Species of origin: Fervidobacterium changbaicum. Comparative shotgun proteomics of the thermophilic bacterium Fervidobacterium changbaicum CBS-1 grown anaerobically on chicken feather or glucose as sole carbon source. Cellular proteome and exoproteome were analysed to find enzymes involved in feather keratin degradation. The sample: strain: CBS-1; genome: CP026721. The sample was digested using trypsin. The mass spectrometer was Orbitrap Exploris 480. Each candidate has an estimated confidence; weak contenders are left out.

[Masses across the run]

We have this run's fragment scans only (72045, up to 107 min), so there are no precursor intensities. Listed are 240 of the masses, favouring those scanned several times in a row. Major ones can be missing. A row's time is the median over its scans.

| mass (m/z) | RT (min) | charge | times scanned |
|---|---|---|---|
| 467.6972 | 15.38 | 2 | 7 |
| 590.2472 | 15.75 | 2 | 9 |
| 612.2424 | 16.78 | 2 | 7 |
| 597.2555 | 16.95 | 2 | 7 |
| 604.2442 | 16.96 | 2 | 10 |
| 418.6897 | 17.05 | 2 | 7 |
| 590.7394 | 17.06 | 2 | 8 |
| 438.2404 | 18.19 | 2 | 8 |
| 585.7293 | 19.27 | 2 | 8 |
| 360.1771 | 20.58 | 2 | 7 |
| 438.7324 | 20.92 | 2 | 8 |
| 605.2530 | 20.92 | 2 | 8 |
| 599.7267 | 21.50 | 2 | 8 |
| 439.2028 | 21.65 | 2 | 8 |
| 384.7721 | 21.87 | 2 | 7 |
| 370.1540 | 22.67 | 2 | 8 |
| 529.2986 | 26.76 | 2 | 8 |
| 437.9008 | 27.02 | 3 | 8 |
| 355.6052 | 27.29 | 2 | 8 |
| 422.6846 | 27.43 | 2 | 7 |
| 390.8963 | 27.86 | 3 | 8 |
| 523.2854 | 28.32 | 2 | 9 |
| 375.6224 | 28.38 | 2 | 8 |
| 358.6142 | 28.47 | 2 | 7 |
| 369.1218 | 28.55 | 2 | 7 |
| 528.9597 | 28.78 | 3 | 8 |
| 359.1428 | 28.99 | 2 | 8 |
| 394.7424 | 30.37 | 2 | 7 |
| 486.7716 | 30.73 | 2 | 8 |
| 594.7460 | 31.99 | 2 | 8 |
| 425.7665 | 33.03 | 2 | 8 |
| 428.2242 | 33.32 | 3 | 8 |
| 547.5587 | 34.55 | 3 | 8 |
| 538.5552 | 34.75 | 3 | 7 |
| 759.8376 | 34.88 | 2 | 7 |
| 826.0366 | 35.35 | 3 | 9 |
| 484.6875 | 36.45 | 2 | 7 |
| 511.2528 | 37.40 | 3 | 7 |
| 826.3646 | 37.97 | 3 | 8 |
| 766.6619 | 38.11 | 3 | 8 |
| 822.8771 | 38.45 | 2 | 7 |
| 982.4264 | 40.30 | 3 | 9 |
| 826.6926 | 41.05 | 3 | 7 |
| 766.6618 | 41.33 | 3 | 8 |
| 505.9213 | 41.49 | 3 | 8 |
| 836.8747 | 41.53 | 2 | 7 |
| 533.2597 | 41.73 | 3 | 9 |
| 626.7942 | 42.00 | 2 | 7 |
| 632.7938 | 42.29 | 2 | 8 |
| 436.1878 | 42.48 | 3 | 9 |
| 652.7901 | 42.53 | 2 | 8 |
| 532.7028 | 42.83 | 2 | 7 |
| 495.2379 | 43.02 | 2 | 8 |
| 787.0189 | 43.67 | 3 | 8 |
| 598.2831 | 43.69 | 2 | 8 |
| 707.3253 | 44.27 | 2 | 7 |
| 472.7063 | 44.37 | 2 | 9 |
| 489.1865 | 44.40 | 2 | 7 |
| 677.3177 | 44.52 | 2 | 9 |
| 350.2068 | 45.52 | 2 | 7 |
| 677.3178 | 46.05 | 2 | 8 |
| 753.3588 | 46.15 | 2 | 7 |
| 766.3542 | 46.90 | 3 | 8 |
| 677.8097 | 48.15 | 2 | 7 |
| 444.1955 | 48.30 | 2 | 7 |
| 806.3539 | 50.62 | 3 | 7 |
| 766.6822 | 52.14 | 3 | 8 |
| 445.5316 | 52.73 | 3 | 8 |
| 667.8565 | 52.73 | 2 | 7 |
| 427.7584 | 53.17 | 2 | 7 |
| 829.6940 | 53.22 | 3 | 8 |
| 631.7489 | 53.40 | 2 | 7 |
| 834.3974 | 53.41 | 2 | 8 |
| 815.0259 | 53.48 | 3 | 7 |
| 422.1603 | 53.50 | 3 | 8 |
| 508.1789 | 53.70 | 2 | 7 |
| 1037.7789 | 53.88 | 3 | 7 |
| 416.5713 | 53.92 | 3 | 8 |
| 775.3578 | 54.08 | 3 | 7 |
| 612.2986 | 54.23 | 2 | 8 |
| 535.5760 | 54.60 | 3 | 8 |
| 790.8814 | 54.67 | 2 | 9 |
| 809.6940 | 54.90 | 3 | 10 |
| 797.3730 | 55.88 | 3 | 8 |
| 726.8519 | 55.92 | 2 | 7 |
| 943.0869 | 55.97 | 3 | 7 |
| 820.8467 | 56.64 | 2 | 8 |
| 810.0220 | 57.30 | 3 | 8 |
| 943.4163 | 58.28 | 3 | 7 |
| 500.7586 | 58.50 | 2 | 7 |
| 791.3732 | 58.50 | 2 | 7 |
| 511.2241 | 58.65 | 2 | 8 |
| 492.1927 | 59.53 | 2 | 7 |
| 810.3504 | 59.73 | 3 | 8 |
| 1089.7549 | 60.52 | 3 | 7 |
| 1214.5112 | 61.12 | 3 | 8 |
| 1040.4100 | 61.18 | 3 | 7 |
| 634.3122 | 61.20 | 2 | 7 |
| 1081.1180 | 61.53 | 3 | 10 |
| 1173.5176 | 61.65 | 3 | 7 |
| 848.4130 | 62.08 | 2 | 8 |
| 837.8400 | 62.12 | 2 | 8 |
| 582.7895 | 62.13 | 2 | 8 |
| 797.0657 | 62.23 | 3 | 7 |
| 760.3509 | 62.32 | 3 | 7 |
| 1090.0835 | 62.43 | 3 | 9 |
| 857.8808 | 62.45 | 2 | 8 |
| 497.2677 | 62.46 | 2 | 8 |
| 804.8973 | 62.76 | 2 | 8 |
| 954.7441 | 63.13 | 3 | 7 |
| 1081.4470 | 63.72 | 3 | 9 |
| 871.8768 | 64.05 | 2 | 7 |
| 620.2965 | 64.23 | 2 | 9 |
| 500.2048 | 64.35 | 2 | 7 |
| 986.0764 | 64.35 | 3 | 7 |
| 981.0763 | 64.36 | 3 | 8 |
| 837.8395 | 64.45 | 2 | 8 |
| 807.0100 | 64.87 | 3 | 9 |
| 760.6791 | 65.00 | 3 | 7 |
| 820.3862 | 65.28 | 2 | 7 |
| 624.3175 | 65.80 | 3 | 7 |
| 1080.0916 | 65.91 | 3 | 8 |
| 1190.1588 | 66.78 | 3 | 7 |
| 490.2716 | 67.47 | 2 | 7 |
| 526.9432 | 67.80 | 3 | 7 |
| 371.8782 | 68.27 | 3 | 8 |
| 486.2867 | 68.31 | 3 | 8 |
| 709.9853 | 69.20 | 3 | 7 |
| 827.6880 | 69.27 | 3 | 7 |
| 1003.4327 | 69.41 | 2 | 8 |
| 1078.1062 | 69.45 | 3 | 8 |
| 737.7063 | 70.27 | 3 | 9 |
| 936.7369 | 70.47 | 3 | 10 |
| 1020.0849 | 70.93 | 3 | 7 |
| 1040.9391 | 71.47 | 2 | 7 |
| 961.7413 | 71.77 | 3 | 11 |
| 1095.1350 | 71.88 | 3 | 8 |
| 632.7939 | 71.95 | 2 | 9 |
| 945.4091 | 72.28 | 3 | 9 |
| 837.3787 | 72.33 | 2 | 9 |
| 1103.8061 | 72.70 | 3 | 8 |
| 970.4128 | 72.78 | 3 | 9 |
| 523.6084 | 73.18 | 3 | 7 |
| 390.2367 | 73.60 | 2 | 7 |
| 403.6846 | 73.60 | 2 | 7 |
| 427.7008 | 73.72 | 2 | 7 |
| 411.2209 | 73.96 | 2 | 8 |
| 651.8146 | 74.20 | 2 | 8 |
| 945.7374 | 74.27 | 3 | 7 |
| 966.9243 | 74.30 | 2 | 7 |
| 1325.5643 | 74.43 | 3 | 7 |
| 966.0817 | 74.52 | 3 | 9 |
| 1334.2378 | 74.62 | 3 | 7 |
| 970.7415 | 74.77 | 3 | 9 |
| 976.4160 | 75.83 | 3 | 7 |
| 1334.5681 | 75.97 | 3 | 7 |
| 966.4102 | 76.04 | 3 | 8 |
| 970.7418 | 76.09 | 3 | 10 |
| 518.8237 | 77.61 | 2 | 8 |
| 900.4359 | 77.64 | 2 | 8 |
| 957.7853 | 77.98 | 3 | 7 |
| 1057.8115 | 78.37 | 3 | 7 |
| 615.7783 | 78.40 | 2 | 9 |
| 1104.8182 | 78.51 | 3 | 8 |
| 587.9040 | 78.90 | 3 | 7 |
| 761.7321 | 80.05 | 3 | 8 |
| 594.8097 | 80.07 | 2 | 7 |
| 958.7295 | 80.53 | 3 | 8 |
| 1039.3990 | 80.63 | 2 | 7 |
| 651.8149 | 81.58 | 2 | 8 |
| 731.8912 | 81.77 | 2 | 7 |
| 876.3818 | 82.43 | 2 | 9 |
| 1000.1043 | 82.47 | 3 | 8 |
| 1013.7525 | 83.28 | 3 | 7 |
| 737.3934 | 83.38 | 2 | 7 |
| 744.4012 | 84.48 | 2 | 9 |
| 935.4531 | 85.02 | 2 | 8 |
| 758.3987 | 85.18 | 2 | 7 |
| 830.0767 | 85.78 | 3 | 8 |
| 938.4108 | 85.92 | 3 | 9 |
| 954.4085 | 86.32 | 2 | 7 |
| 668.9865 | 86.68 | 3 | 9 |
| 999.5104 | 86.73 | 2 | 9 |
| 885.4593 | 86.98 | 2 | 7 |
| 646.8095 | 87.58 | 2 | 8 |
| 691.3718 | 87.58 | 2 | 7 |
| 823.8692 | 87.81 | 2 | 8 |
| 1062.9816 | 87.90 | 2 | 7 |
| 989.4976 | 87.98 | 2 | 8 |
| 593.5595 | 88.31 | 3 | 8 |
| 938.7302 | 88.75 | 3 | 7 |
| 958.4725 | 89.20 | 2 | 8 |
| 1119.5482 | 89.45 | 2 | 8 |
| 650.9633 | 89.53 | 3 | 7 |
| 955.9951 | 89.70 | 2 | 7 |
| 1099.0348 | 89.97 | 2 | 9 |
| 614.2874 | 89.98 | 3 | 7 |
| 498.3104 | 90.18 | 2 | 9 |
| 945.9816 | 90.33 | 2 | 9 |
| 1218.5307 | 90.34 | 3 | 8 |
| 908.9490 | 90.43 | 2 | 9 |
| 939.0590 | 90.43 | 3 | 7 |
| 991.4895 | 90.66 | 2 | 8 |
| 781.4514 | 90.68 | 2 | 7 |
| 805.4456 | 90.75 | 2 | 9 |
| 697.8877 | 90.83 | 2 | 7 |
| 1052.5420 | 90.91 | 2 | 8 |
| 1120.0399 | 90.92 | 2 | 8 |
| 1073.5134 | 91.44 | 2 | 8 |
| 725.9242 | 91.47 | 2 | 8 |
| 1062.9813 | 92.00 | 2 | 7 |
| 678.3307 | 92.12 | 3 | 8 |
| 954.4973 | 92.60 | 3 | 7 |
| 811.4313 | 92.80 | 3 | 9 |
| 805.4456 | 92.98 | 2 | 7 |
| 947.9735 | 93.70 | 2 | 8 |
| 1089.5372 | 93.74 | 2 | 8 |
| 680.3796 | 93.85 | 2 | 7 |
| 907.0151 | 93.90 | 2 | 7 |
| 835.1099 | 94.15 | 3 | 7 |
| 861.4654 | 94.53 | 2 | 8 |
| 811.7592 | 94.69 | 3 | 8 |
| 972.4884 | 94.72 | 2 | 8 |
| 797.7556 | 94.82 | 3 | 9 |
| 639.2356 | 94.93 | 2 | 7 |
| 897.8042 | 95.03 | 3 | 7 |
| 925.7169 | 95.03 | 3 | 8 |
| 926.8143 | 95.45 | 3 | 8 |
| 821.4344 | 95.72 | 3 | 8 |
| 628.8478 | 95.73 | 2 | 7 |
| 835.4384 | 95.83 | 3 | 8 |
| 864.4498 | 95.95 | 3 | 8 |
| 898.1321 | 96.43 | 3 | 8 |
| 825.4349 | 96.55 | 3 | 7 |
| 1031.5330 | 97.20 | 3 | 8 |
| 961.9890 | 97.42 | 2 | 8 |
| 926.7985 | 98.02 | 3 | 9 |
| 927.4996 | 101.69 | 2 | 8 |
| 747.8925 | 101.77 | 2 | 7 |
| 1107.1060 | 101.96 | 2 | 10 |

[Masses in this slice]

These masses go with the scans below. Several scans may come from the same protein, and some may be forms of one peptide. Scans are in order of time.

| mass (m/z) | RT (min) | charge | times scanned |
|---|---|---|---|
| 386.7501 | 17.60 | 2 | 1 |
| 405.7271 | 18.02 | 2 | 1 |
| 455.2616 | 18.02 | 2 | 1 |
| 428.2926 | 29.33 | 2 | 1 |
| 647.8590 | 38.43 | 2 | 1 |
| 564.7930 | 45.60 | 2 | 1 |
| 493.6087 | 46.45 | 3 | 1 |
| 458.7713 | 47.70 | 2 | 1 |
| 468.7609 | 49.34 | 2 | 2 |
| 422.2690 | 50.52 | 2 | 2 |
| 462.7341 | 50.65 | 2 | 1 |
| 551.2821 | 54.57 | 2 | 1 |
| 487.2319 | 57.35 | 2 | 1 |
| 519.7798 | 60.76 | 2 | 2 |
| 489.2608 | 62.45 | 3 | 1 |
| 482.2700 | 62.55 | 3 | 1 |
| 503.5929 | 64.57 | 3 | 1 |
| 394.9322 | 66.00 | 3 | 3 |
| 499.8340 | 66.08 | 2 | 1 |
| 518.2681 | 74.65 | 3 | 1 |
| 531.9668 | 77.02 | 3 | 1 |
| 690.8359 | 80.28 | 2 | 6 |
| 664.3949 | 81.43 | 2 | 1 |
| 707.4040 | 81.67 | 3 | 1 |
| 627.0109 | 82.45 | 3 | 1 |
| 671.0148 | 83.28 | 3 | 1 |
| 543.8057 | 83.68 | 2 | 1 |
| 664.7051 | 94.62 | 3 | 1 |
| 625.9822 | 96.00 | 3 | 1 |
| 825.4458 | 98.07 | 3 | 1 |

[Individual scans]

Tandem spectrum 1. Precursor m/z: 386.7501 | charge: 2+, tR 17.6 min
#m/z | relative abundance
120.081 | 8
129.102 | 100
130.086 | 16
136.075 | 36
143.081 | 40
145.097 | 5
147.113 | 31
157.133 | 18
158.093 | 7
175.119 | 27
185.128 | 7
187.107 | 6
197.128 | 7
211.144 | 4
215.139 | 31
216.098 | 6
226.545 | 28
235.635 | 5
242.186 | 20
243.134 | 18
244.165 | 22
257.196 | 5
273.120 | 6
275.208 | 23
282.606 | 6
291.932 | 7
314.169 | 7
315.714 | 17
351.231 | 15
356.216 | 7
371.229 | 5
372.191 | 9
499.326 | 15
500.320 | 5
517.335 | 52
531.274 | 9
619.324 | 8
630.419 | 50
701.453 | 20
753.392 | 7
Fragment annotation: y(1) +K = 147.113; y(2) +K = 275.208; y(4) +EL = 517.335; y(5) +I = 630.419; y(5)++ = 315.714; y(6) +A = 701.453; y(6)++ = 351.231; b(2) +AA = 143.081; y(1)-H2O = 129.102; y(1)-NH3 = 130.086; y(2)-H2O = 257.196; y(4)-H2O = 499.326; int(AIE) = 314.169; int(IEL) = 356.216; int(ELK) = 371.229
Peptide call: AAIELKK
Reliability: 0.99
Source protein: Pyruvate, phosphate dikinase (CBS1_01605, A0ABX5QQD2)

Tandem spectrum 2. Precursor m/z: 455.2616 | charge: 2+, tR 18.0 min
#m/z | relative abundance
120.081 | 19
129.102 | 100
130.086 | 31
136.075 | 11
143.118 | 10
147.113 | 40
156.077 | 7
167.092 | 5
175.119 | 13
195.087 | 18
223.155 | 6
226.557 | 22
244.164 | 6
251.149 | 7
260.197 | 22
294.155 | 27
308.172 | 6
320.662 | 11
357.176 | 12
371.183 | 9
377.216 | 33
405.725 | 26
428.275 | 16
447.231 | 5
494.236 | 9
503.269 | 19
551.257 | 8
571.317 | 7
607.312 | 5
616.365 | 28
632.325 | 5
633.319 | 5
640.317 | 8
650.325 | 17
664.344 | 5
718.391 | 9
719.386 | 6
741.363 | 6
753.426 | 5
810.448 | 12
Fragment annotation: y(1) +K = 147.113; y(2) +L = 260.197; y(5) +INE = 616.365; y(6) +H = 753.426; y(6)++ = 377.216; y(7) +G = 810.448; y(7)++ = 405.725; b(3) +VGH = 294.155; b(6) +INE = 650.325; y(1)-NH3 = 130.086; b(5)-H2O = 503.269; a(2) = 129.102; int(GH-CO) = 167.092; int(GH) = 195.087; int(HI-CO) = 223.155; int(HI) = 251.149; int(GHI) = 308.172; int(INE) = 357.176; int(HINE) = 494.236
Peptide call: VGHINELK
Reliability: 0.99
Source protein: Pyruvate, phosphate dikinase (CBS1_01605, A0ABX5QQD2)

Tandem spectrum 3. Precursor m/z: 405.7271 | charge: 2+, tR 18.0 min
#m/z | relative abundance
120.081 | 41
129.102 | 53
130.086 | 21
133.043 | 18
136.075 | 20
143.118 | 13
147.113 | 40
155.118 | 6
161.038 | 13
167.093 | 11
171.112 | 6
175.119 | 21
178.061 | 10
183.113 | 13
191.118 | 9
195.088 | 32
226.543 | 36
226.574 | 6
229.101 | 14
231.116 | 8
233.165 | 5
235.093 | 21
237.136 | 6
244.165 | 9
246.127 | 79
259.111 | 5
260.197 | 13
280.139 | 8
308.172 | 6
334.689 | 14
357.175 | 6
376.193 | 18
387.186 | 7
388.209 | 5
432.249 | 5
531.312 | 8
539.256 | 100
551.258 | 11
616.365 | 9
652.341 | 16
Relative to scan 2, the neutral mass is about 99.07 Da lighter. Shared peaks include that scan's y(1), y(2) and y(5). Moved by the same mass: scan 2's b(3) to 195.088 (b(2) here), b(6) to 551.258 (b(5) here).
Fragment annotation: y(1) +K = 147.113; y(2) +L = 260.197; y(5) +INE = 616.365; b(2) +GH = 195.088; b(3) +I = 308.172; b(5) +NE = 551.258; y(1)-H2O = 129.102; y(1)-NH3 = 130.086; a(2) = 167.093
Peptide call: GHINELK
Reliability: 0.90
Source protein: Pyruvate, phosphate dikinase (CBS1_01605, A0ABX5QQD2)

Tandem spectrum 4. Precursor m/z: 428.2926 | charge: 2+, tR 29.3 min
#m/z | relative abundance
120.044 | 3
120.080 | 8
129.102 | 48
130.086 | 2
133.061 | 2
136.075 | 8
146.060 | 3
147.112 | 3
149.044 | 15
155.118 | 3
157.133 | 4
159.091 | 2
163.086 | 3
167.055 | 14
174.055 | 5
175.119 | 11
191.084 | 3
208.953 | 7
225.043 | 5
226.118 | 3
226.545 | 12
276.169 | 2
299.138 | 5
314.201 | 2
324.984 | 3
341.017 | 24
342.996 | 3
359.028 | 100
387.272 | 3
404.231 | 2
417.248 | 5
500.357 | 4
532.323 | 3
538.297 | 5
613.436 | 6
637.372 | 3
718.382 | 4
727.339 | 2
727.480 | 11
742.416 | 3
Fragment annotation: y(1) +R = 175.119; y(3) +LV = 387.272; y(4) +I = 500.357; y(5) +L = 613.436; y(6) +N = 727.480; b(2)-NH3 = 226.118
Peptide call: KNLILVR
Reliability: 0.90
Source protein: tRNA pseudouridine synthase A (truA, A0ABX5QPR5)

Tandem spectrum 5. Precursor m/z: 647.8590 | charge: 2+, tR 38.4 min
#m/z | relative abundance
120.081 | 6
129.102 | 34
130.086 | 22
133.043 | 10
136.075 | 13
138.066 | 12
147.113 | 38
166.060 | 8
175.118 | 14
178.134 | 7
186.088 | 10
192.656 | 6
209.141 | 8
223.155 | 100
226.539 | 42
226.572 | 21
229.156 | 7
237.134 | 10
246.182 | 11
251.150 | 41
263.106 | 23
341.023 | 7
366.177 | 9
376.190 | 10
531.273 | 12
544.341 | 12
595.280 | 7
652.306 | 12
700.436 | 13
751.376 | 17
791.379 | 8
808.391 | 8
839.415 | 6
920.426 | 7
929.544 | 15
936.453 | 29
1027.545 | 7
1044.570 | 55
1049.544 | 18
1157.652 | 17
Fragment annotation: y(1) +K = 147.113; y(2) +V = 246.182; y(5) +GQL = 544.341; y(7) +GV = 700.436; y(9) +TQ = 929.544; y(10) +D = 1044.570; y(11) +I = 1157.652; b(2) +HI = 251.150; b(3) +D = 366.177; b(5) +TQ = 595.280; b(6) +G = 652.306; b(7) +V = 751.376; b(7)++ = 376.190; b(8) +G = 808.391; b(9) +Q = 936.453; b(10) +L = 1049.544; y(1)-H2O = 129.102; y(1)-NH3 = 130.086; y(2)-NH3 = 229.156; y(10)-NH3 = 1027.545; b(8)-NH3 = 791.379; a(2) = 223.155; int(QG) = 186.088
Peptide call: HIDTQGVGQLVK
Reliability: 0.99
Source protein: Pyruvate, phosphate dikinase (CBS1_01605, A0ABX5QQD2)

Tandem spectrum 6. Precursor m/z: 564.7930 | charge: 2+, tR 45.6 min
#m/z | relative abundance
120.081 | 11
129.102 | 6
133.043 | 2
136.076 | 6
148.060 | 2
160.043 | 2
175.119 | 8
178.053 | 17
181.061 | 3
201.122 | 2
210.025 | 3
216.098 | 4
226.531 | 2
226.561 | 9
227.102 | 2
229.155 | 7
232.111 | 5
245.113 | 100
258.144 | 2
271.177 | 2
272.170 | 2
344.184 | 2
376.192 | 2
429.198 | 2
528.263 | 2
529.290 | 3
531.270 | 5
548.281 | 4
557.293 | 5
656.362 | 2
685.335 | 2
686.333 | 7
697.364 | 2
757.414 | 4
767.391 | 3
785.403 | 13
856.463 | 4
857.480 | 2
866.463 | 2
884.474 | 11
Fragment annotation: y(1) +E = 148.060; y(2) +P = 245.113; y(3) +V = 344.184; b(2) +KE = 258.144; b(5) +EGI = 557.293; b(6) +E = 686.333; b(7) +V = 785.403; b(8) +V = 884.474; y(2)-H2O = 227.102; b(7)-H2O = 767.391; b(8)-H2O = 866.463; a(7) = 757.414; int(EEGI) = 429.198
Peptide call: KEEGIEVVPE
Reliability: 0.99
Source protein: Pyruvate, phosphate dikinase (CBS1_01605, A0ABX5QQD2)

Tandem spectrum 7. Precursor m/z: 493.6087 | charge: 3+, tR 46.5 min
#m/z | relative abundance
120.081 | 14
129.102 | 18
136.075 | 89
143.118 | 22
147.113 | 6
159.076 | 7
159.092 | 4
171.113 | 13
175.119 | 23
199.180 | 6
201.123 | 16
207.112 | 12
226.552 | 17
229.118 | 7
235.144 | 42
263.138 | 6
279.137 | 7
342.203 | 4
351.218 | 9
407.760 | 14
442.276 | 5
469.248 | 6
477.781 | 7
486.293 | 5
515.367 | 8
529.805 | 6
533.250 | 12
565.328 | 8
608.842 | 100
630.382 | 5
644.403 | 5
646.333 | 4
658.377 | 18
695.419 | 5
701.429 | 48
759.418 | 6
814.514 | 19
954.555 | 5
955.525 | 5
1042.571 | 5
Fragment annotation: y(1) +R = 175.119; y(4) +PVA = 442.276; y(8)++ = 486.293; y(9)++ +S = 529.805; y(10)++ +A = 565.328; y(11)++ +S = 608.842; y(12)++ +V = 658.377; b(2) +YV = 263.138; y(8)-NH3 = 954.555; y(8)-NH3++ = 477.781; a(2) = 235.144; int(VA-CO) = 143.118; int(SA) = 159.076; int(VA) = 171.113; Imm-Y = 136.075
Peptide call: YVSASPYRIPVAR
Reliability: 0.99
Source protein: Pyruvate, phosphate dikinase (CBS1_01605, A0ABX5QQD2)

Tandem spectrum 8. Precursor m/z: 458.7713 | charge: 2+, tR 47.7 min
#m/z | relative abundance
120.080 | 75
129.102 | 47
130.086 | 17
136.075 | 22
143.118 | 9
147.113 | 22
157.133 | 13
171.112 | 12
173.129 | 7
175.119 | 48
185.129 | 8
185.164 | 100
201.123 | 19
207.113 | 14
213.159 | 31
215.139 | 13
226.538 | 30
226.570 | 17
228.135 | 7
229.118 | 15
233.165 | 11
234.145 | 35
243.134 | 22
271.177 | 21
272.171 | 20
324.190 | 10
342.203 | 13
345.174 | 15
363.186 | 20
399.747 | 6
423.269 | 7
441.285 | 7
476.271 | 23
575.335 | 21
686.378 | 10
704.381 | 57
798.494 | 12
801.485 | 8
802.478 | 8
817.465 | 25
Fragment annotation: y(1) +K = 147.113; y(2) +S = 234.145; y(3) +E = 363.186; y(4) +L = 476.271; y(5) +V = 575.335; y(6) +E = 704.381; y(7) +L = 817.465; b(2) +VL = 213.159; b(3) +E = 342.203; y(1)-H2O = 129.102; y(1)-NH3 = 130.086; y(3)-H2O = 345.174; b(3)-H2O = 324.190; a(2) = 185.164; int(EV-CO) = 201.123; int(LE-CO) = 215.139; int(EV) = 229.118; int(LE) = 243.134
Peptide call: VLEVLESK
Reliability: 0.99
Source protein: tRNA pseudouridine synthase A (truA, A0ABX5QPR5)

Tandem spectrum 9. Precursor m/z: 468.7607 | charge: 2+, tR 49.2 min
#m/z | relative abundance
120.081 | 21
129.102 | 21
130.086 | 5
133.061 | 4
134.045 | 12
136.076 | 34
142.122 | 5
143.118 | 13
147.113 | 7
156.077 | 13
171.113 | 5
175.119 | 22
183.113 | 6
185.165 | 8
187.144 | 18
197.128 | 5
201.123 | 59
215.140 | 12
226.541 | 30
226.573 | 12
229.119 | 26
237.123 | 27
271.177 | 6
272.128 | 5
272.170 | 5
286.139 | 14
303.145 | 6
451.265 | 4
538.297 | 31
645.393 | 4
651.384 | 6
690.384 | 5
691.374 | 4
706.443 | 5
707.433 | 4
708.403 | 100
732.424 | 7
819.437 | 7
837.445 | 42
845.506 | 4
Fragment annotation: y(1) +R = 175.119; y(3) +YL = 451.265; y(4) +S = 538.297; y(5) +I = 651.384; y(6) +G = 708.403; y(7) +E = 837.445; b(2) +VE = 229.119; b(3) +G = 286.139; y(2)-NH3 = 271.177; y(6)-NH3 = 691.374; y(7)-H2O = 819.437; a(2) = 201.123; int(GI-CO) = 143.118; int(GI) = 171.113; Imm-Y = 136.076
Peptide call: VEGISYLR
Reliability: 0.99
Source protein: tRNA pseudouridine synthase A (truA, A0ABX5QPR5)

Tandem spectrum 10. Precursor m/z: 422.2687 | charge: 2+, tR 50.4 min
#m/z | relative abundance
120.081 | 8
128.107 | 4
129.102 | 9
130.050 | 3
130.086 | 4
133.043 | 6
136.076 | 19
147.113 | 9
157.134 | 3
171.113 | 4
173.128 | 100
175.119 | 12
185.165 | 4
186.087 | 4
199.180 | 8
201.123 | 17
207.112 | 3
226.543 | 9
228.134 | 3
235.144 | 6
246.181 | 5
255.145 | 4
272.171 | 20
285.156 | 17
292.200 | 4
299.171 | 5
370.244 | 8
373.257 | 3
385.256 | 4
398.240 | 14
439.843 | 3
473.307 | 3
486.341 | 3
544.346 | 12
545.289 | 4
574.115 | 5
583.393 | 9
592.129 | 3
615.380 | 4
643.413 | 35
Fragment annotation: y(1) +K = 147.113; y(2) +V = 246.181; y(4) +NL = 473.307; y(5) +A = 544.346; y(6) +V = 643.413; b(2) +SI = 201.123; y(1)-H2O = 129.102; y(1)-NH3 = 130.086; a(2) = 173.128; int(VA) = 171.113; int(AN) = 186.087; int(NL) = 228.134; int(VAN) = 285.156; int(ANL) = 299.171; int(IVAN) = 398.240
Peptide call: SIVANLVK
Reliability: 0.98
Source protein: tRNA pseudouridine synthase A (truA, A0ABX5QPR5)

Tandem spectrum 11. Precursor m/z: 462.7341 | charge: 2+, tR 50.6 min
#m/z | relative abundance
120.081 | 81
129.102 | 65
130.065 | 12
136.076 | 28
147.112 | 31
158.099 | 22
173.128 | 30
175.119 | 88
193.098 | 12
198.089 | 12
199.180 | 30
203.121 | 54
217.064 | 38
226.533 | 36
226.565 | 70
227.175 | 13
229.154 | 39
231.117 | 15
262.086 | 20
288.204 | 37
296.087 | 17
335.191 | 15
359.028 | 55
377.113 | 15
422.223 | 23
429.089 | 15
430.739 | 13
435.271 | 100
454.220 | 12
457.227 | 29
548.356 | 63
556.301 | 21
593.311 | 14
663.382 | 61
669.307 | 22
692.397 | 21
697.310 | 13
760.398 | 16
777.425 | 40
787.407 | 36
Fragment annotation: y(1) +R = 175.119; y(2) +L = 288.204; y(3) +F = 435.271; y(4) +I = 548.356; y(5) +D = 663.382; y(6) +N = 777.425; b(2) +M(ox)N = 262.086; b(3) +D = 377.113; y(6)-NH3 = 760.398; b(2)-CH4SO = 198.089; parent-NH3++ = 454.220; Imm-F = 120.081
Peptide call: M(ox)NDIFLR
Reliability: 0.99
Source protein: tRNA pseudouridine synthase A (truA, A0ABX5QPR5)

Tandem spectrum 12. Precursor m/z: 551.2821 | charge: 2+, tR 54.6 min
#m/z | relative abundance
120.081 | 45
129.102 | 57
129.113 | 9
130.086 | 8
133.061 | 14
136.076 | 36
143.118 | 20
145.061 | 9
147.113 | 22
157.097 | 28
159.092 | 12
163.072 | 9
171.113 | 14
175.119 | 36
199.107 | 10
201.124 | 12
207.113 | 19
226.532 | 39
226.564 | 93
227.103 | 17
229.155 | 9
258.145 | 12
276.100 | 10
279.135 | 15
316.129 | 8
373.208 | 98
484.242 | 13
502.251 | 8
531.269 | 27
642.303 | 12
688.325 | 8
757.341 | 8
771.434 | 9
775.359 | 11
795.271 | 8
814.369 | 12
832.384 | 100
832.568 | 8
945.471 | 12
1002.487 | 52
Fragment annotation: y(1) +K = 147.113; y(3) +PE = 373.208; y(4) +E = 502.251; y(5) +W = 688.325; y(6) +S = 775.359; y(7) +G = 832.384; y(8) +I = 945.471; y(9) +G = 1002.487; b(2) +VG = 157.097; y(1)-NH3 = 130.086; y(2)-H2O = 258.145; y(4)-H2O = 484.242; y(6)-H2O = 757.341; y(7)-H2O = 814.369; a(2) = 129.102; int(GI-CO) = 143.118; int(GS) = 145.061; int(GI) = 171.113; int(EP-CO) = 199.107; int(EP) = 227.103; int(WE) = 316.129; Imm-W = 159.092
Peptide call: VGIGSWEPEK
Reliability: 0.99
Source protein: tRNA pseudouridine synthase A (truA, A0ABX5QPR5)

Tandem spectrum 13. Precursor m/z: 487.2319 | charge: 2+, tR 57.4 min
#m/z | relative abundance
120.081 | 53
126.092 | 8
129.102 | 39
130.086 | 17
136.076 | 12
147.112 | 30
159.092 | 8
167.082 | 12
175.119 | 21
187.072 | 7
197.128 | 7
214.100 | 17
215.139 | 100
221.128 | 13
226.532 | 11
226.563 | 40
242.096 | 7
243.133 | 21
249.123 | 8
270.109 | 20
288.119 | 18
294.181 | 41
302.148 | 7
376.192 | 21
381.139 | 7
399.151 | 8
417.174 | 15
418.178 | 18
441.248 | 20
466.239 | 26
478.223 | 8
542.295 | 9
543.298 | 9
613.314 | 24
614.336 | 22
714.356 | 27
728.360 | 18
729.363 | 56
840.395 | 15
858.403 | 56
Fragment annotation: y(1) +R = 175.119; y(4) +GFS = 466.239; y(5) +F = 613.314; y(6) +T = 714.356; b(2)-H2O = 242.096; parent-H2O++ = 478.223; Imm-F = 120.081
Peptide call: QMTFGFSR
Reliability: 0.99
Source protein: Pyruvate, phosphate dikinase (CBS1_01605, A0ABX5QQD2)

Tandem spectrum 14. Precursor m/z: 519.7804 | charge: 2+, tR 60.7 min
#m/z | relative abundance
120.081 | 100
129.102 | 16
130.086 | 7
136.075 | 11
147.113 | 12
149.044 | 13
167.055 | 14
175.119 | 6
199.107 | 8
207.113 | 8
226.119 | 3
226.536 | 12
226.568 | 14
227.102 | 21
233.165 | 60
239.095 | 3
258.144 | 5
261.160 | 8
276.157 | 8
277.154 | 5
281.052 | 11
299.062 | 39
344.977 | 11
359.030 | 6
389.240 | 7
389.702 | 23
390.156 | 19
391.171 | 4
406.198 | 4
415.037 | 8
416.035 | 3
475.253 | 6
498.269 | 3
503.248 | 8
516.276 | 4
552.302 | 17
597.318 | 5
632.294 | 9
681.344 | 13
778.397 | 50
Fragment annotation: y(1) +K = 147.113; y(2) +E = 276.157; y(3) +L = 389.240; y(4) +Y = 552.302; y(5) +E = 681.344; y(6) +P = 778.397; y(6)++ = 389.702; b(2) +FL = 261.160; y(1)-H2O = 129.102; y(1)-NH3 = 130.086; y(2)-H2O = 258.144; a(2) = 233.165; int(PE-CO) = 199.107; int(PE) = 227.102; int(YL) = 277.154; int(EYL) = 406.198; int(LPEY) = 503.248; int(PEYLE) = 632.294; Imm-F = 120.081; Imm-Y = 136.075
Peptide call: FLPEYLEK
Reliability: 0.99
Source protein: Pyruvate, phosphate dikinase (CBS1_01605, A0ABX5QQD2)

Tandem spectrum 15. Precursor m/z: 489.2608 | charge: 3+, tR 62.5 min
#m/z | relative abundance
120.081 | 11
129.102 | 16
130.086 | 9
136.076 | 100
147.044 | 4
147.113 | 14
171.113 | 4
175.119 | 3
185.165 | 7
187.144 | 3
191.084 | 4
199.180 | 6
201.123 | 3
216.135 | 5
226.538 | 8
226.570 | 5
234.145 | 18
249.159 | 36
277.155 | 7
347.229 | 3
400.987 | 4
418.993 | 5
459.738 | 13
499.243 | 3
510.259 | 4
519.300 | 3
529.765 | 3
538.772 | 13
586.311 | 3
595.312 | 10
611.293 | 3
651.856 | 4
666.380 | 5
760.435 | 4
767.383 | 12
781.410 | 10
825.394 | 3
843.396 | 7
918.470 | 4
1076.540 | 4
Fragment annotation: y(1) +K = 147.113; y(2) +S = 234.145; y(3) +L = 347.229; y(6) +FTA = 666.380; y(7) +D = 781.410; y(8) +H = 918.470; y(8)++ = 459.738; y(9)++ +T = 510.259; y(10) +G = 1076.540; y(10)++ = 538.772; y(11)++ +I = 595.312; y(12)++ +L = 651.856; b(2) +YL = 277.155; y(1)-H2O = 129.102; y(1)-NH3 = 130.086; y(2)-H2O = 216.135; y(4)-NH3++ = 201.123; y(10)-H2O++ = 529.765; y(11)-H2O++ = 586.311; a(2) = 249.159; int(IG) = 171.113; Imm-F = 120.081; Imm-Y = 136.076
Peptide call: YLIGTHDFTALSK
Reliability: 0.99
Source protein: tRNA pseudouridine synthase A (truA, A0ABX5QPR5)

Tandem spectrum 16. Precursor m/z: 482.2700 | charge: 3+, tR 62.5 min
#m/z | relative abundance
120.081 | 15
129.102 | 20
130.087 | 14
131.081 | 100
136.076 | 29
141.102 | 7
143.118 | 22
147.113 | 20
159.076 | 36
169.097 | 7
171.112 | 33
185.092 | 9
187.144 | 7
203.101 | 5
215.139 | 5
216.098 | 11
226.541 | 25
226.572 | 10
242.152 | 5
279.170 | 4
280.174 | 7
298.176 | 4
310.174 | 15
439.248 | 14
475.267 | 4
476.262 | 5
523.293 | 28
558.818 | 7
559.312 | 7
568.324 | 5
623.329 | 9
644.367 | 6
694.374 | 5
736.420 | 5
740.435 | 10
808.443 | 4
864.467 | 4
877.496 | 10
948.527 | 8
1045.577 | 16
Fragment annotation: y(1) +K = 147.113; y(2) +Y = 310.174; y(6) = 740.435; y(7) +H = 877.496; y(7)++ = 439.248; y(8) +A = 948.527; y(9) +P = 1045.577; y(9)++ = 523.293; y(10)++ +A = 558.818; b(2) +SA = 159.076; b(3) +G = 216.098; b(12)++ = 568.324; y(1)-H2O = 129.102; y(1)-NH3 = 130.087; b(12)-H2O++ = 559.312; a(2) = 131.081; parent-H2O+++ = 476.262; int(AP-CO) = 141.102; int(GL-CO) = 143.118; int(AP) = 169.097; int(GL) = 171.112; int(PAHGLF) = 623.329; Imm-F = 120.081; Imm-Y = 136.076
Peptide call: SAGLAPAHGLFLYK
Reliability: 0.99
Source protein: tRNA pseudouridine synthase A (truA, A0ABX5QPR5)

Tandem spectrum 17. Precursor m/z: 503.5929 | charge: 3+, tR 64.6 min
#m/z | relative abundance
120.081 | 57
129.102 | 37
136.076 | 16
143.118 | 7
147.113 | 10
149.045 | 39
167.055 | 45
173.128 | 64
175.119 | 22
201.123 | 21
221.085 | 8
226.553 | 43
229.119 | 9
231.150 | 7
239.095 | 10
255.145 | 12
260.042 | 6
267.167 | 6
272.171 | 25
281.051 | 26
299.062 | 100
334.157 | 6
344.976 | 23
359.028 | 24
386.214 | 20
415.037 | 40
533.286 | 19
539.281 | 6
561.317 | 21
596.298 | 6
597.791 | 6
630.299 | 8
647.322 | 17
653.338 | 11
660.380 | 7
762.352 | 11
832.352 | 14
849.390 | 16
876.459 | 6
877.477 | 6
Fragment annotation: y(1) +R = 175.119; y(2) +P = 272.171; y(3) +N = 386.214; y(4) +F = 533.286; y(5) +N = 647.322; y(6) +D = 762.352; y(7) +S = 849.390; b(4) = 561.317; b(5) +V = 660.380; y(2)-NH3 = 255.145; y(5)-NH3 = 630.299; y(7)-NH3 = 832.352; Imm-F = 120.081
Peptide call: KVWFVSDNFNPR
Reliability: 0.99
Source protein: tRNA pseudouridine synthase A (truA, A0ABX5QPR5)

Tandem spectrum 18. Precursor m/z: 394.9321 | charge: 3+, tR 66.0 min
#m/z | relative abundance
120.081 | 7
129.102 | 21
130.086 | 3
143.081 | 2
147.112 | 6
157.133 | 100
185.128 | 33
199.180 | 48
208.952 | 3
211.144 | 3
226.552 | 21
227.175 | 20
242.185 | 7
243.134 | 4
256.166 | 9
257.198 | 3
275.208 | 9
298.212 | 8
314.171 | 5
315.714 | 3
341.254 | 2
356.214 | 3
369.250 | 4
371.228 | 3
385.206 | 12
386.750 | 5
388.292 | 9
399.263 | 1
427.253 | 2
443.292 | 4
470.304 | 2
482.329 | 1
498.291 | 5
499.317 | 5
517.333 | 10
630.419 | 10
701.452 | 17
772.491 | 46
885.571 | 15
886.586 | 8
Against scan 1, the neutral mass is about 410.29 Da heavier. Recurring here: scan 1's y(1), y(2), y(4), y(5), y(5)++ and y(6).
Fragment annotation: y(1) +K = 147.112; y(2) +K = 275.208; y(3) +L = 388.292; y(4) +E = 517.333; y(5) +I = 630.419; y(5)++ = 315.714; y(6) +A = 701.452; y(7) +A = 772.491; y(7)++ = 386.750; y(8) +L = 885.571; y(8)++ = 443.292; b(2) +AI = 185.128; b(3) +I = 298.212; b(5) +LA = 482.329; y(1)-H2O = 129.102; y(1)-NH3 = 130.086; y(2)-H2O = 257.198; y(4)-H2O = 499.317; a(2) = 157.133; int(AA) = 143.081; int(II-CO) = 199.180; int(II) = 227.175; int(LK) = 242.185; int(IE) = 243.134; int(LAA) = 256.166; int(AIE) = 314.171; int(IEL) = 356.214; int(ILAA) = 369.250; int(ELK) = 371.228; int(AAIE) = 385.206; int(AIEL) = 427.253
Peptide call: AIILAAIELKK
Reliability: 0.99
Source protein: Pyruvate, phosphate dikinase (CBS1_01605, A0ABX5QQD2)

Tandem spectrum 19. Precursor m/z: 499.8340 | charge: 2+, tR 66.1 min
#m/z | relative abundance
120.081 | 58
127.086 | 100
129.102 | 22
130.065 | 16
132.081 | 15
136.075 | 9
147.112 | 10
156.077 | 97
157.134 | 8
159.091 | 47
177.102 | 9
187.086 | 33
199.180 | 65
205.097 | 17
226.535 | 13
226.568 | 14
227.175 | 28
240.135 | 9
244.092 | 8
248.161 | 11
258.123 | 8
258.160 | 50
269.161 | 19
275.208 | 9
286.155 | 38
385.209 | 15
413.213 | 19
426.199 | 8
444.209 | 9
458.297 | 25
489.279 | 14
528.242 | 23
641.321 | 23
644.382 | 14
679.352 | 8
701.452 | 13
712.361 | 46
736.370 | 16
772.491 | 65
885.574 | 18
Compared with scan 18, this peptide measures about 184.12 Da lighter. The peaks in common include scan 18's y(1), y(2), y(6), y(7) and y(8).
Fragment annotation: y(1) +K = 147.112; y(2) +K = 275.208; y(6) = 701.452; y(7) +A = 772.491; y(8) +L = 885.574; b(2) +IL = 227.175; y(1)-H2O = 129.102; a(2) = 199.180; int(AAIE) = 385.209
Peptide call: ILAAIELKK
Reliability: 0.99
Source protein: Pyruvate, phosphate dikinase (CBS1_01605, A0ABX5QQD2)

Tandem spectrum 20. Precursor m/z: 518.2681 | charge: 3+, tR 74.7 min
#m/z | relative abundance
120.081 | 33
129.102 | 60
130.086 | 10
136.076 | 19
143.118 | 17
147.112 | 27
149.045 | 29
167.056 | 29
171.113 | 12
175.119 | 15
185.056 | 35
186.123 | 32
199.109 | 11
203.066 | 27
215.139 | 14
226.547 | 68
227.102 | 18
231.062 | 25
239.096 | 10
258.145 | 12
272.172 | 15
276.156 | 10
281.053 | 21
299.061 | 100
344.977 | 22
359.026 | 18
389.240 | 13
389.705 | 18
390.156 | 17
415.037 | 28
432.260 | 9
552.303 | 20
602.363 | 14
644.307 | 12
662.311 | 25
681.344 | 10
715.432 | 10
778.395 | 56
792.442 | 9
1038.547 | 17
Compared with scan 14, this peptide measures about 514.24 Da heavier. The peaks in common include scan 14's y(1), y(2), y(3), y(4), y(5), y(6) and y(6)++.
Fragment annotation: y(1) +K = 147.112; y(2) +E = 276.156; y(3) +L = 389.240; y(4) +Y = 552.303; y(5) +E = 681.344; y(6) +P = 778.395; y(6)++ = 389.705; y(8) +FL = 1038.547; b(2) +DD = 231.062; b(6) = 662.311; y(1)-H2O = 129.102; y(1)-NH3 = 130.086; y(2)-H2O = 258.145; b(6)-H2O = 644.307; a(2) = 203.066; int(VGKF) = 432.260; Imm-F = 120.081; Imm-Y = 136.076
Peptide call: DDVGKFLPEYLEK
Reliability: 0.99
Source protein: Pyruvate, phosphate dikinase (CBS1_01605, A0ABX5QQD2)

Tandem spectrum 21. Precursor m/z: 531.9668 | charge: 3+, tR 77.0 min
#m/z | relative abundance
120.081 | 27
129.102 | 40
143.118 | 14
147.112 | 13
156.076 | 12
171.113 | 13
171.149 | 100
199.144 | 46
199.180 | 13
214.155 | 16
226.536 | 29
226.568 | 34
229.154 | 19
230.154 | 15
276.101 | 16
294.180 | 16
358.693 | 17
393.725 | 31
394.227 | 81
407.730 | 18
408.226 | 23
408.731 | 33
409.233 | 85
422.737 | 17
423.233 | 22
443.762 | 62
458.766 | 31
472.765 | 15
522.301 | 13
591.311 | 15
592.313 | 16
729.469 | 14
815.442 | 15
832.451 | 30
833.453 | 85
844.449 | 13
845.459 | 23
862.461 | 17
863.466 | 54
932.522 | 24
Fragment annotation: y(1) +H = 156.076; a(2) = 214.155
Peptide call: QIIIETADALIKEH
Reliability: 0.30
Not ruled out: another sequence or form (prob. 0.70)
Source protein: Pyruvate, phosphate dikinase (CBS1_01605, A0ABX5QQD2), if the peptide is right

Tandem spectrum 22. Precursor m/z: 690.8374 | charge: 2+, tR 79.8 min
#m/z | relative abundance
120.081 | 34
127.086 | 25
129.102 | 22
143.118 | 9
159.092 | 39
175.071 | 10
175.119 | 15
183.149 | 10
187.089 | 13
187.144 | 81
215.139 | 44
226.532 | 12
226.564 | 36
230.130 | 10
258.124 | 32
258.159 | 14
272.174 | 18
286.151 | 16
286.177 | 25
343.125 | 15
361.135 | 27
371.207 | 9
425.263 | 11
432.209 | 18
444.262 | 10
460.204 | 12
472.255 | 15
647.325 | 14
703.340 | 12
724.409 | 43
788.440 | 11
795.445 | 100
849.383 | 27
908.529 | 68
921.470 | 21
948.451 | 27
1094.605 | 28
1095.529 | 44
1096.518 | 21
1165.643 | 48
Compared with scan 17, this peptide measures about 128.10 Da lighter. The peaks in common include scan 17's y(1), y(2), y(5) and y(7).
Fragment annotation: y(1) +R = 175.119; y(2) +P = 272.174; y(5) +NFN = 647.325; y(7) +SD = 849.383; y(8) +V = 948.451; y(9) +F = 1095.529; b(2) +VW = 286.151; a(2) = 258.159; Imm-F = 120.081; Imm-W = 159.092
Peptide call: VWFVSDNFNPR
Reliability: 0.99
Source protein: tRNA pseudouridine synthase A (truA, A0ABX5QPR5)

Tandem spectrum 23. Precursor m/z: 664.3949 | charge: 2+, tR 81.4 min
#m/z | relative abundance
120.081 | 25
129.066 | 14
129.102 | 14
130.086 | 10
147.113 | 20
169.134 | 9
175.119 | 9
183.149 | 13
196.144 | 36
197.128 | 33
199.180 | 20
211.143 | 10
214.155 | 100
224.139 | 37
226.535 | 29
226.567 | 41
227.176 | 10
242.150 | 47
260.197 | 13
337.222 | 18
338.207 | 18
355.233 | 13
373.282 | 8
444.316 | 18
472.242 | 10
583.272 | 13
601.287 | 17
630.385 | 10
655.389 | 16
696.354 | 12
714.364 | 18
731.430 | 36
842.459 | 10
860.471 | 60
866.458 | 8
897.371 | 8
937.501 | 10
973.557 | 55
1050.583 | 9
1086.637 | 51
Fragment annotation: y(1) +K = 147.113; y(2) +I = 260.197; y(3) +L = 373.282; y(4) +A = 444.316; y(6) +AD = 630.385; y(7) +T = 731.430; y(8) +E = 860.471; y(9) +I = 973.557; y(10) +I = 1086.637; b(2) +QI = 242.150; b(3) +I = 355.233; y(1)-H2O = 129.102; y(1)-NH3 = 130.086; y(8)-H2O = 842.459; b(2)-H2O = 224.139; b(3)-H2O = 337.222; b(3)-NH3 = 338.207; b(8)-H2O = 866.458; b(9)-H2O = 937.501; b(10)-H2O = 1050.583; a(2) = 214.155; parent-H2O++ = 655.389; int(II-CO) = 199.180; int(II) = 227.176
Peptide call: QIIIETADALIK
Reliability: 0.99
Source protein: Pyruvate, phosphate dikinase (CBS1_01605, A0ABX5QQD2)

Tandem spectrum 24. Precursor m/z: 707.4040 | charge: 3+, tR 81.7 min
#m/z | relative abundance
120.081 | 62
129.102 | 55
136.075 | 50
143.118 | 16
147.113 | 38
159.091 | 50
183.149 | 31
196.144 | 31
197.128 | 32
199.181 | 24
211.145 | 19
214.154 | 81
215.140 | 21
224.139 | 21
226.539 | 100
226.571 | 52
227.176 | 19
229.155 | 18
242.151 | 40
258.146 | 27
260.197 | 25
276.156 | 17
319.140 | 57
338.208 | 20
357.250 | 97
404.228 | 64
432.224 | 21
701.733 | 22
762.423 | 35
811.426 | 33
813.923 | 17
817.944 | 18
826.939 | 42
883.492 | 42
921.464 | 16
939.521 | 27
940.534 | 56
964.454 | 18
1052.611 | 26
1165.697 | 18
Against scan 23, the neutral mass is about 792.41 Da heavier. Shared peaks include that scan's b(2), y(1) and y(2). Shifted by that mass: that scan's y(3) to 1165.697 (y(10) here).
Fragment annotation: y(1) +K = 147.113; y(2) +L = 260.197; y(7) = 811.426; y(8) +K = 939.521; y(9) +I = 1052.611; y(10) +L = 1165.697; y(14)++ = 762.423; y(15)++ +E = 826.939; y(16)++ +I = 883.492; b(2) +QI = 242.151; y(1)-H2O = 129.102; y(15)-H2O++ = 817.944; b(2)-H2O = 224.139; b(3)-NH3 = 338.208; a(2) = 214.154; parent-NH3+++ = 701.733
Peptide call: QIIIETADALIKEHGVELK
Reliability: 0.99
Source protein: Pyruvate, phosphate dikinase (CBS1_01605, A0ABX5QQD2)

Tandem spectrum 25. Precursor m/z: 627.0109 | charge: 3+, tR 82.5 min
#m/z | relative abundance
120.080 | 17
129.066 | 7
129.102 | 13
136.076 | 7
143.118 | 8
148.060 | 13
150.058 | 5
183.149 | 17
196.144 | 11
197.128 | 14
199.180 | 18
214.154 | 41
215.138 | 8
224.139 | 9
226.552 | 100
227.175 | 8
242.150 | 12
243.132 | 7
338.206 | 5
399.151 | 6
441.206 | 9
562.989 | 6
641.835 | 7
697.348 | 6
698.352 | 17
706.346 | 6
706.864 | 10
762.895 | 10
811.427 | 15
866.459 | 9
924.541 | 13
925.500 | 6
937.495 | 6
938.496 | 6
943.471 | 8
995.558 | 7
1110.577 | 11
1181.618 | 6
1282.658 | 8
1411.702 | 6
Relative to scan 24, the neutral mass is about 241.18 Da lighter. The peaks in common include scan 24's b(2). Shifted by that mass, divided by the ion's charge: scan 24's y(8) to 698.352 (y(6) here), y(9) to 811.427 (y(7) here), y(14)++ to 641.835 (y(12)++ here), y(15)++ to 706.346 (y(13)++ here), y(16)++ to 762.895 (y(14)++ here).
Fragment annotation: y(1) +E = 148.060; y(4) +HGV = 441.206; y(6) +KE = 698.352; y(7) +I = 811.427; y(9) +AL = 995.558; y(10) +D = 1110.577; y(11) +A = 1181.618; y(12) +T = 1282.658; y(12)++ = 641.835; y(13) +E = 1411.702; y(13)++ = 706.346; y(14)++ +I = 762.895; b(2) +QI = 242.150; y(13)-H2O++ = 697.348; b(2)-H2O = 224.139; b(3)-NH3 = 338.206; b(8)-H2O = 866.459; b(9)-H2O = 937.495; b(9)-NH3 = 938.496; a(2) = 214.154; int(II-CO) = 199.180; int(IE-CO) = 215.138; int(II) = 227.175; int(IE) = 243.132
Peptide call: QIIIETADALIKEHGVE
Reliability: 0.99
Source protein: Pyruvate, phosphate dikinase (CBS1_01605, A0ABX5QQD2)

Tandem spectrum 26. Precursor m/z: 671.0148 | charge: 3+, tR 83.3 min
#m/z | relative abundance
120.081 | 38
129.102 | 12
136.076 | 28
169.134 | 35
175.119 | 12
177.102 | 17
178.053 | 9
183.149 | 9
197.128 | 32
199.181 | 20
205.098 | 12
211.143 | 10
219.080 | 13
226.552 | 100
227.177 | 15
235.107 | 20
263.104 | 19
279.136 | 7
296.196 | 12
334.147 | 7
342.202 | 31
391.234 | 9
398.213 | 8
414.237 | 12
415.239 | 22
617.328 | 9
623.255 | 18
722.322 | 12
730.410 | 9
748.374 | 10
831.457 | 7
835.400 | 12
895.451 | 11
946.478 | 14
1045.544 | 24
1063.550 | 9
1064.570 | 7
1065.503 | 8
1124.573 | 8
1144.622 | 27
Fragment annotation: no assignments
Peptide call: no reliable match

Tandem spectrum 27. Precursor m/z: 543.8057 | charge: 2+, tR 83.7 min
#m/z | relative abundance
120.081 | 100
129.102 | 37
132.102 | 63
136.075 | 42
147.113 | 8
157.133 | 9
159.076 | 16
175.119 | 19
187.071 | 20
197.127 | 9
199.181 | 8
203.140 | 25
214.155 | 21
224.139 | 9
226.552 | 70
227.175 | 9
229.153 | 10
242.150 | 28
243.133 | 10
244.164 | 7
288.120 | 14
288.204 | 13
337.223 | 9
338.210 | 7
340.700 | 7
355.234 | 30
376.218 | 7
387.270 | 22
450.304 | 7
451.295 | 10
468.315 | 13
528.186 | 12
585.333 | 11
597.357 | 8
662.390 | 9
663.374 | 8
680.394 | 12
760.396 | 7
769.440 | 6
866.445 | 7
Relative to scan 23, the neutral mass is about 241.18 Da lighter. Shared peaks include that scan's b(2) and b(3). Moved by the same mass: that scan's y(3) to 132.102 (y(1) here), y(4) to 203.140 (y(2) here).
Fragment annotation: y(1) +L = 132.102; y(2) +A = 203.140; b(2) +QI = 242.150; b(3) +I = 355.234; b(4) +I = 468.315; b(5) +E = 597.357; b(7) +TA = 769.440; b(2)-H2O = 224.139; b(3)-H2O = 337.223; b(3)-NH3 = 338.210; b(4)-H2O = 450.304; b(4)-NH3 = 451.295; b(6)-H2O = 680.394; b(8)-H2O = 866.445; a(2) = 214.155; int(TAD) = 288.120
Peptide call: QIIIETADAL
Reliability: 0.99
Source protein: Pyruvate, phosphate dikinase (CBS1_01605, A0ABX5QQD2)

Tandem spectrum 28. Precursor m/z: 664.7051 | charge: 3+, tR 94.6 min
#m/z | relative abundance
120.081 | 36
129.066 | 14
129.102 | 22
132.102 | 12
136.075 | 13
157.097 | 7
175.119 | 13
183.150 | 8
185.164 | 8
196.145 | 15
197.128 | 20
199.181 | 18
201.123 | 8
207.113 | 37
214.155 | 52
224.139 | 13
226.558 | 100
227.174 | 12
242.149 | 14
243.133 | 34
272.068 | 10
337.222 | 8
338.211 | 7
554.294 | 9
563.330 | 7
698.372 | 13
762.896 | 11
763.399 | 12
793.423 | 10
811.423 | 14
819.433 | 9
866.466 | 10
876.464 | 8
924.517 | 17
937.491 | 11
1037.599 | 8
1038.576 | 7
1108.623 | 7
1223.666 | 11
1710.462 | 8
Relative to scan 25, the neutral mass is about 113.08 Da heavier. Shared peaks include scan 25's b(2). Moved by the same mass: scan 25's y(4) to 554.294 (y(5) here), y(6) to 811.423 (y(7) here), y(7) to 924.517 (y(8) here), y(9) to 1108.623 (y(10) here), y(10) to 1223.666 (y(11) here).
Fragment annotation: y(1) +L = 132.102; y(5) = 554.294; y(7) +KE = 811.423; y(8) +I = 924.517; y(9) +L = 1037.599; y(10) +A = 1108.623; y(11) +D = 1223.666; y(13)++ +TA = 698.372; y(14)++ +E = 762.896; y(15)++ +I = 819.433; b(2) +QI = 242.149; y(2)-H2O = 243.133; y(7)-H2O = 793.423; b(2)-H2O = 224.139; b(3)-H2O = 337.222; b(3)-NH3 = 338.211; b(8)-H2O = 866.466; b(9)-H2O = 937.491; a(2) = 214.155; int(GV-CO) = 129.102; int(GV) = 157.097; int(II-CO) = 199.181; int(II) = 227.174; y(14)++ iso1 = 763.399
Peptide call: QIIIETADALIKEHGVEL
Reliability: 0.99
Source protein: Pyruvate, phosphate dikinase (CBS1_01605, A0ABX5QQD2)

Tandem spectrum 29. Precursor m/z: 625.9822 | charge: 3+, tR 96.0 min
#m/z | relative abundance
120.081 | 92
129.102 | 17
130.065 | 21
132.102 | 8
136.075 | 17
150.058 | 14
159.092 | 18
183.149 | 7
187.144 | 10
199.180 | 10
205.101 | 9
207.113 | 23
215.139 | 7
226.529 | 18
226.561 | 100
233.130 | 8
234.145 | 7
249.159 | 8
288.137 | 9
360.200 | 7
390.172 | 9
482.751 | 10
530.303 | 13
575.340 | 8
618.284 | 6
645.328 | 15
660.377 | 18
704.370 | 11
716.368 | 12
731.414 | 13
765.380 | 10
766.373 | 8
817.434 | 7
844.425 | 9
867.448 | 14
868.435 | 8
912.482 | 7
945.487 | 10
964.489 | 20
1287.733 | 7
Fragment annotation: y(2) +SK = 234.145; y(5) +LDI = 575.340; y(6) +E = 704.370; y(7) +Y = 867.448; y(8) +P = 964.489; y(8)++ = 482.751; b(5) = 765.380; y(1)-H2O = 129.102; Imm-F = 120.081; Imm-Y = 136.075; Imm-W = 159.092
Peptide call: KYTWWFPYELDISK
Reliability: 0.90
Source protein: tRNA pseudouridine synthase A (truA, A0ABX5QPR5)

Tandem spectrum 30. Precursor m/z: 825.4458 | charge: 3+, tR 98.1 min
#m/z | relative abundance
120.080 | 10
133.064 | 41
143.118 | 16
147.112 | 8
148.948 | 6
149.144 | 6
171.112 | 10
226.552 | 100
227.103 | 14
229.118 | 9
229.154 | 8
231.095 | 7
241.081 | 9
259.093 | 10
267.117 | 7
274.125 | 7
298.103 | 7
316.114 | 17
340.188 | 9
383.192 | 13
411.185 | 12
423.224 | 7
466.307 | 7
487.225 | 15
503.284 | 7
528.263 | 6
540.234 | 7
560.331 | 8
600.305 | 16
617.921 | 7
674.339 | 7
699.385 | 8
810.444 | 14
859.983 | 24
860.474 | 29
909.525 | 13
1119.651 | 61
Fragment annotation: y(1) +K = 147.112; y(4) +NEL = 503.284; y(7) +GHI = 810.444; y(8) +V = 909.525; y(10) +PL = 1119.651; y(10)++ = 560.331; y(15)++ = 859.983; b(2) +EE = 259.093; b(3) +G = 316.114; b(2)-H2O = 241.081; b(3)-H2O = 298.103; b(4)-H2O = 411.185; b(5)-H2O = 540.234; a(2) = 231.095; int(PEI) = 340.188; int(PEIM(ox)) = 487.225; int(PEIM(ox)I) = 600.305
Peptide call: EEGIEVVPEIM(ox)IPLVGHINELK
Reliability: 0.90
Source protein: Pyruvate, phosphate dikinase (CBS1_01605, A0ABX5QQD2)

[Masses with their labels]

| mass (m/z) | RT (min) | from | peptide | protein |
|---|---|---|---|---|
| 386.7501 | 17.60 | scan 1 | AAIELKK | Pyruvate, phosphate dikinase (A0ABX5QQD2) |
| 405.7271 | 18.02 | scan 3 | GHINELK | Pyruvate, phosphate dikinase (A0ABX5QQD2) |
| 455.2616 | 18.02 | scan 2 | VGHINELK | Pyruvate, phosphate dikinase (A0ABX5QQD2) |
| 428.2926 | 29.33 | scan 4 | KNLILVR | truA |
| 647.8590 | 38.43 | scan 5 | HIDTQGVGQLVK | Pyruvate, phosphate dikinase (A0ABX5QQD2) |
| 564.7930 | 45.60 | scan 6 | KEEGIEVVPE | Pyruvate, phosphate dikinase (A0ABX5QQD2) |
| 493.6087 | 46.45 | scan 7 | YVSASPYRIPVAR | Pyruvate, phosphate dikinase (A0ABX5QQD2) |
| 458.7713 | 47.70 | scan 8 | VLEVLESK | truA |
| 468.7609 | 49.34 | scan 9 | VEGISYLR | truA |
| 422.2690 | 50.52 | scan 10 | SIVANLVK | truA |
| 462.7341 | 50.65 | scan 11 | M(ox)NDIFLR | truA |
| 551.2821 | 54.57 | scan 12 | VGIGSWEPEK | truA |
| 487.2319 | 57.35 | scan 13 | QMTFGFSR | Pyruvate, phosphate dikinase (A0ABX5QQD2) |
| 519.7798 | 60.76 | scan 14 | FLPEYLEK | Pyruvate, phosphate dikinase (A0ABX5QQD2) |
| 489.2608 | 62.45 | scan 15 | YLIGTHDFTALSK | truA |
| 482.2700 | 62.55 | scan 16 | SAGLAPAHGLFLYK | truA |
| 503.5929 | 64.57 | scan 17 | KVWFVSDNFNPR | truA |
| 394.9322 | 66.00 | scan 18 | AIILAAIELKK | Pyruvate, phosphate dikinase (A0ABX5QQD2) |
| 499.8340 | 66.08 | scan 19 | ILAAIELKK | Pyruvate, phosphate dikinase (A0ABX5QQD2) |
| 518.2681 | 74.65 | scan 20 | DDVGKFLPEYLEK | Pyruvate, phosphate dikinase (A0ABX5QQD2) |
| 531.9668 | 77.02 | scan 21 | QIIIETADALIKEH (only a guess) | Pyruvate, phosphate dikinase (A0ABX5QQD2), if the peptide is right |
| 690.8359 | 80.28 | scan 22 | VWFVSDNFNPR | truA |
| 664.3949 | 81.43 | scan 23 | QIIIETADALIK | Pyruvate, phosphate dikinase (A0ABX5QQD2) |
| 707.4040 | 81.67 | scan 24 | QIIIETADALIKEHGVELK | Pyruvate, phosphate dikinase (A0ABX5QQD2) |
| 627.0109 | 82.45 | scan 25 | QIIIETADALIKEHGVE | Pyruvate, phosphate dikinase (A0ABX5QQD2) |
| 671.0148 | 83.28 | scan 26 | unknown | - |
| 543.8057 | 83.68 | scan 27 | QIIIETADAL | Pyruvate, phosphate dikinase (A0ABX5QQD2) |
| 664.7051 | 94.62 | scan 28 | QIIIETADALIKEHGVEL | Pyruvate, phosphate dikinase (A0ABX5QQD2) |
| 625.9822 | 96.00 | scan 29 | KYTWWFPYELDISK | truA |
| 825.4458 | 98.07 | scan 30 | EEGIEVVPEIM(ox)IPLVGHINELK | Pyruvate, phosphate dikinase (A0ABX5QQD2) |

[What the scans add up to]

- Scans 1, 2, 3, 5, 6, 7, 13, 14, 18, 19, 20, 23, 24, 25, 27, 28 and 30: 17 peptides of Pyruvate, phosphate dikinase (CBS1_01605, A0ABX5QQD2). These scans cover residues 689-721, 725-743, 778-798, 808-819 and 857-869 of its 881 residues. Scan 21 may belong here too.
- Scans 4, 8, 9, 10, 11, 12, 15, 16, 17, 22 and 29: 11 peptides of tRNA pseudouridine synthase A (truA, A0ABX5QPR5). These scans cover residues 92-103, 120-140, 147-159, 181-195, 200-225 and 230-243 of its 246 residues.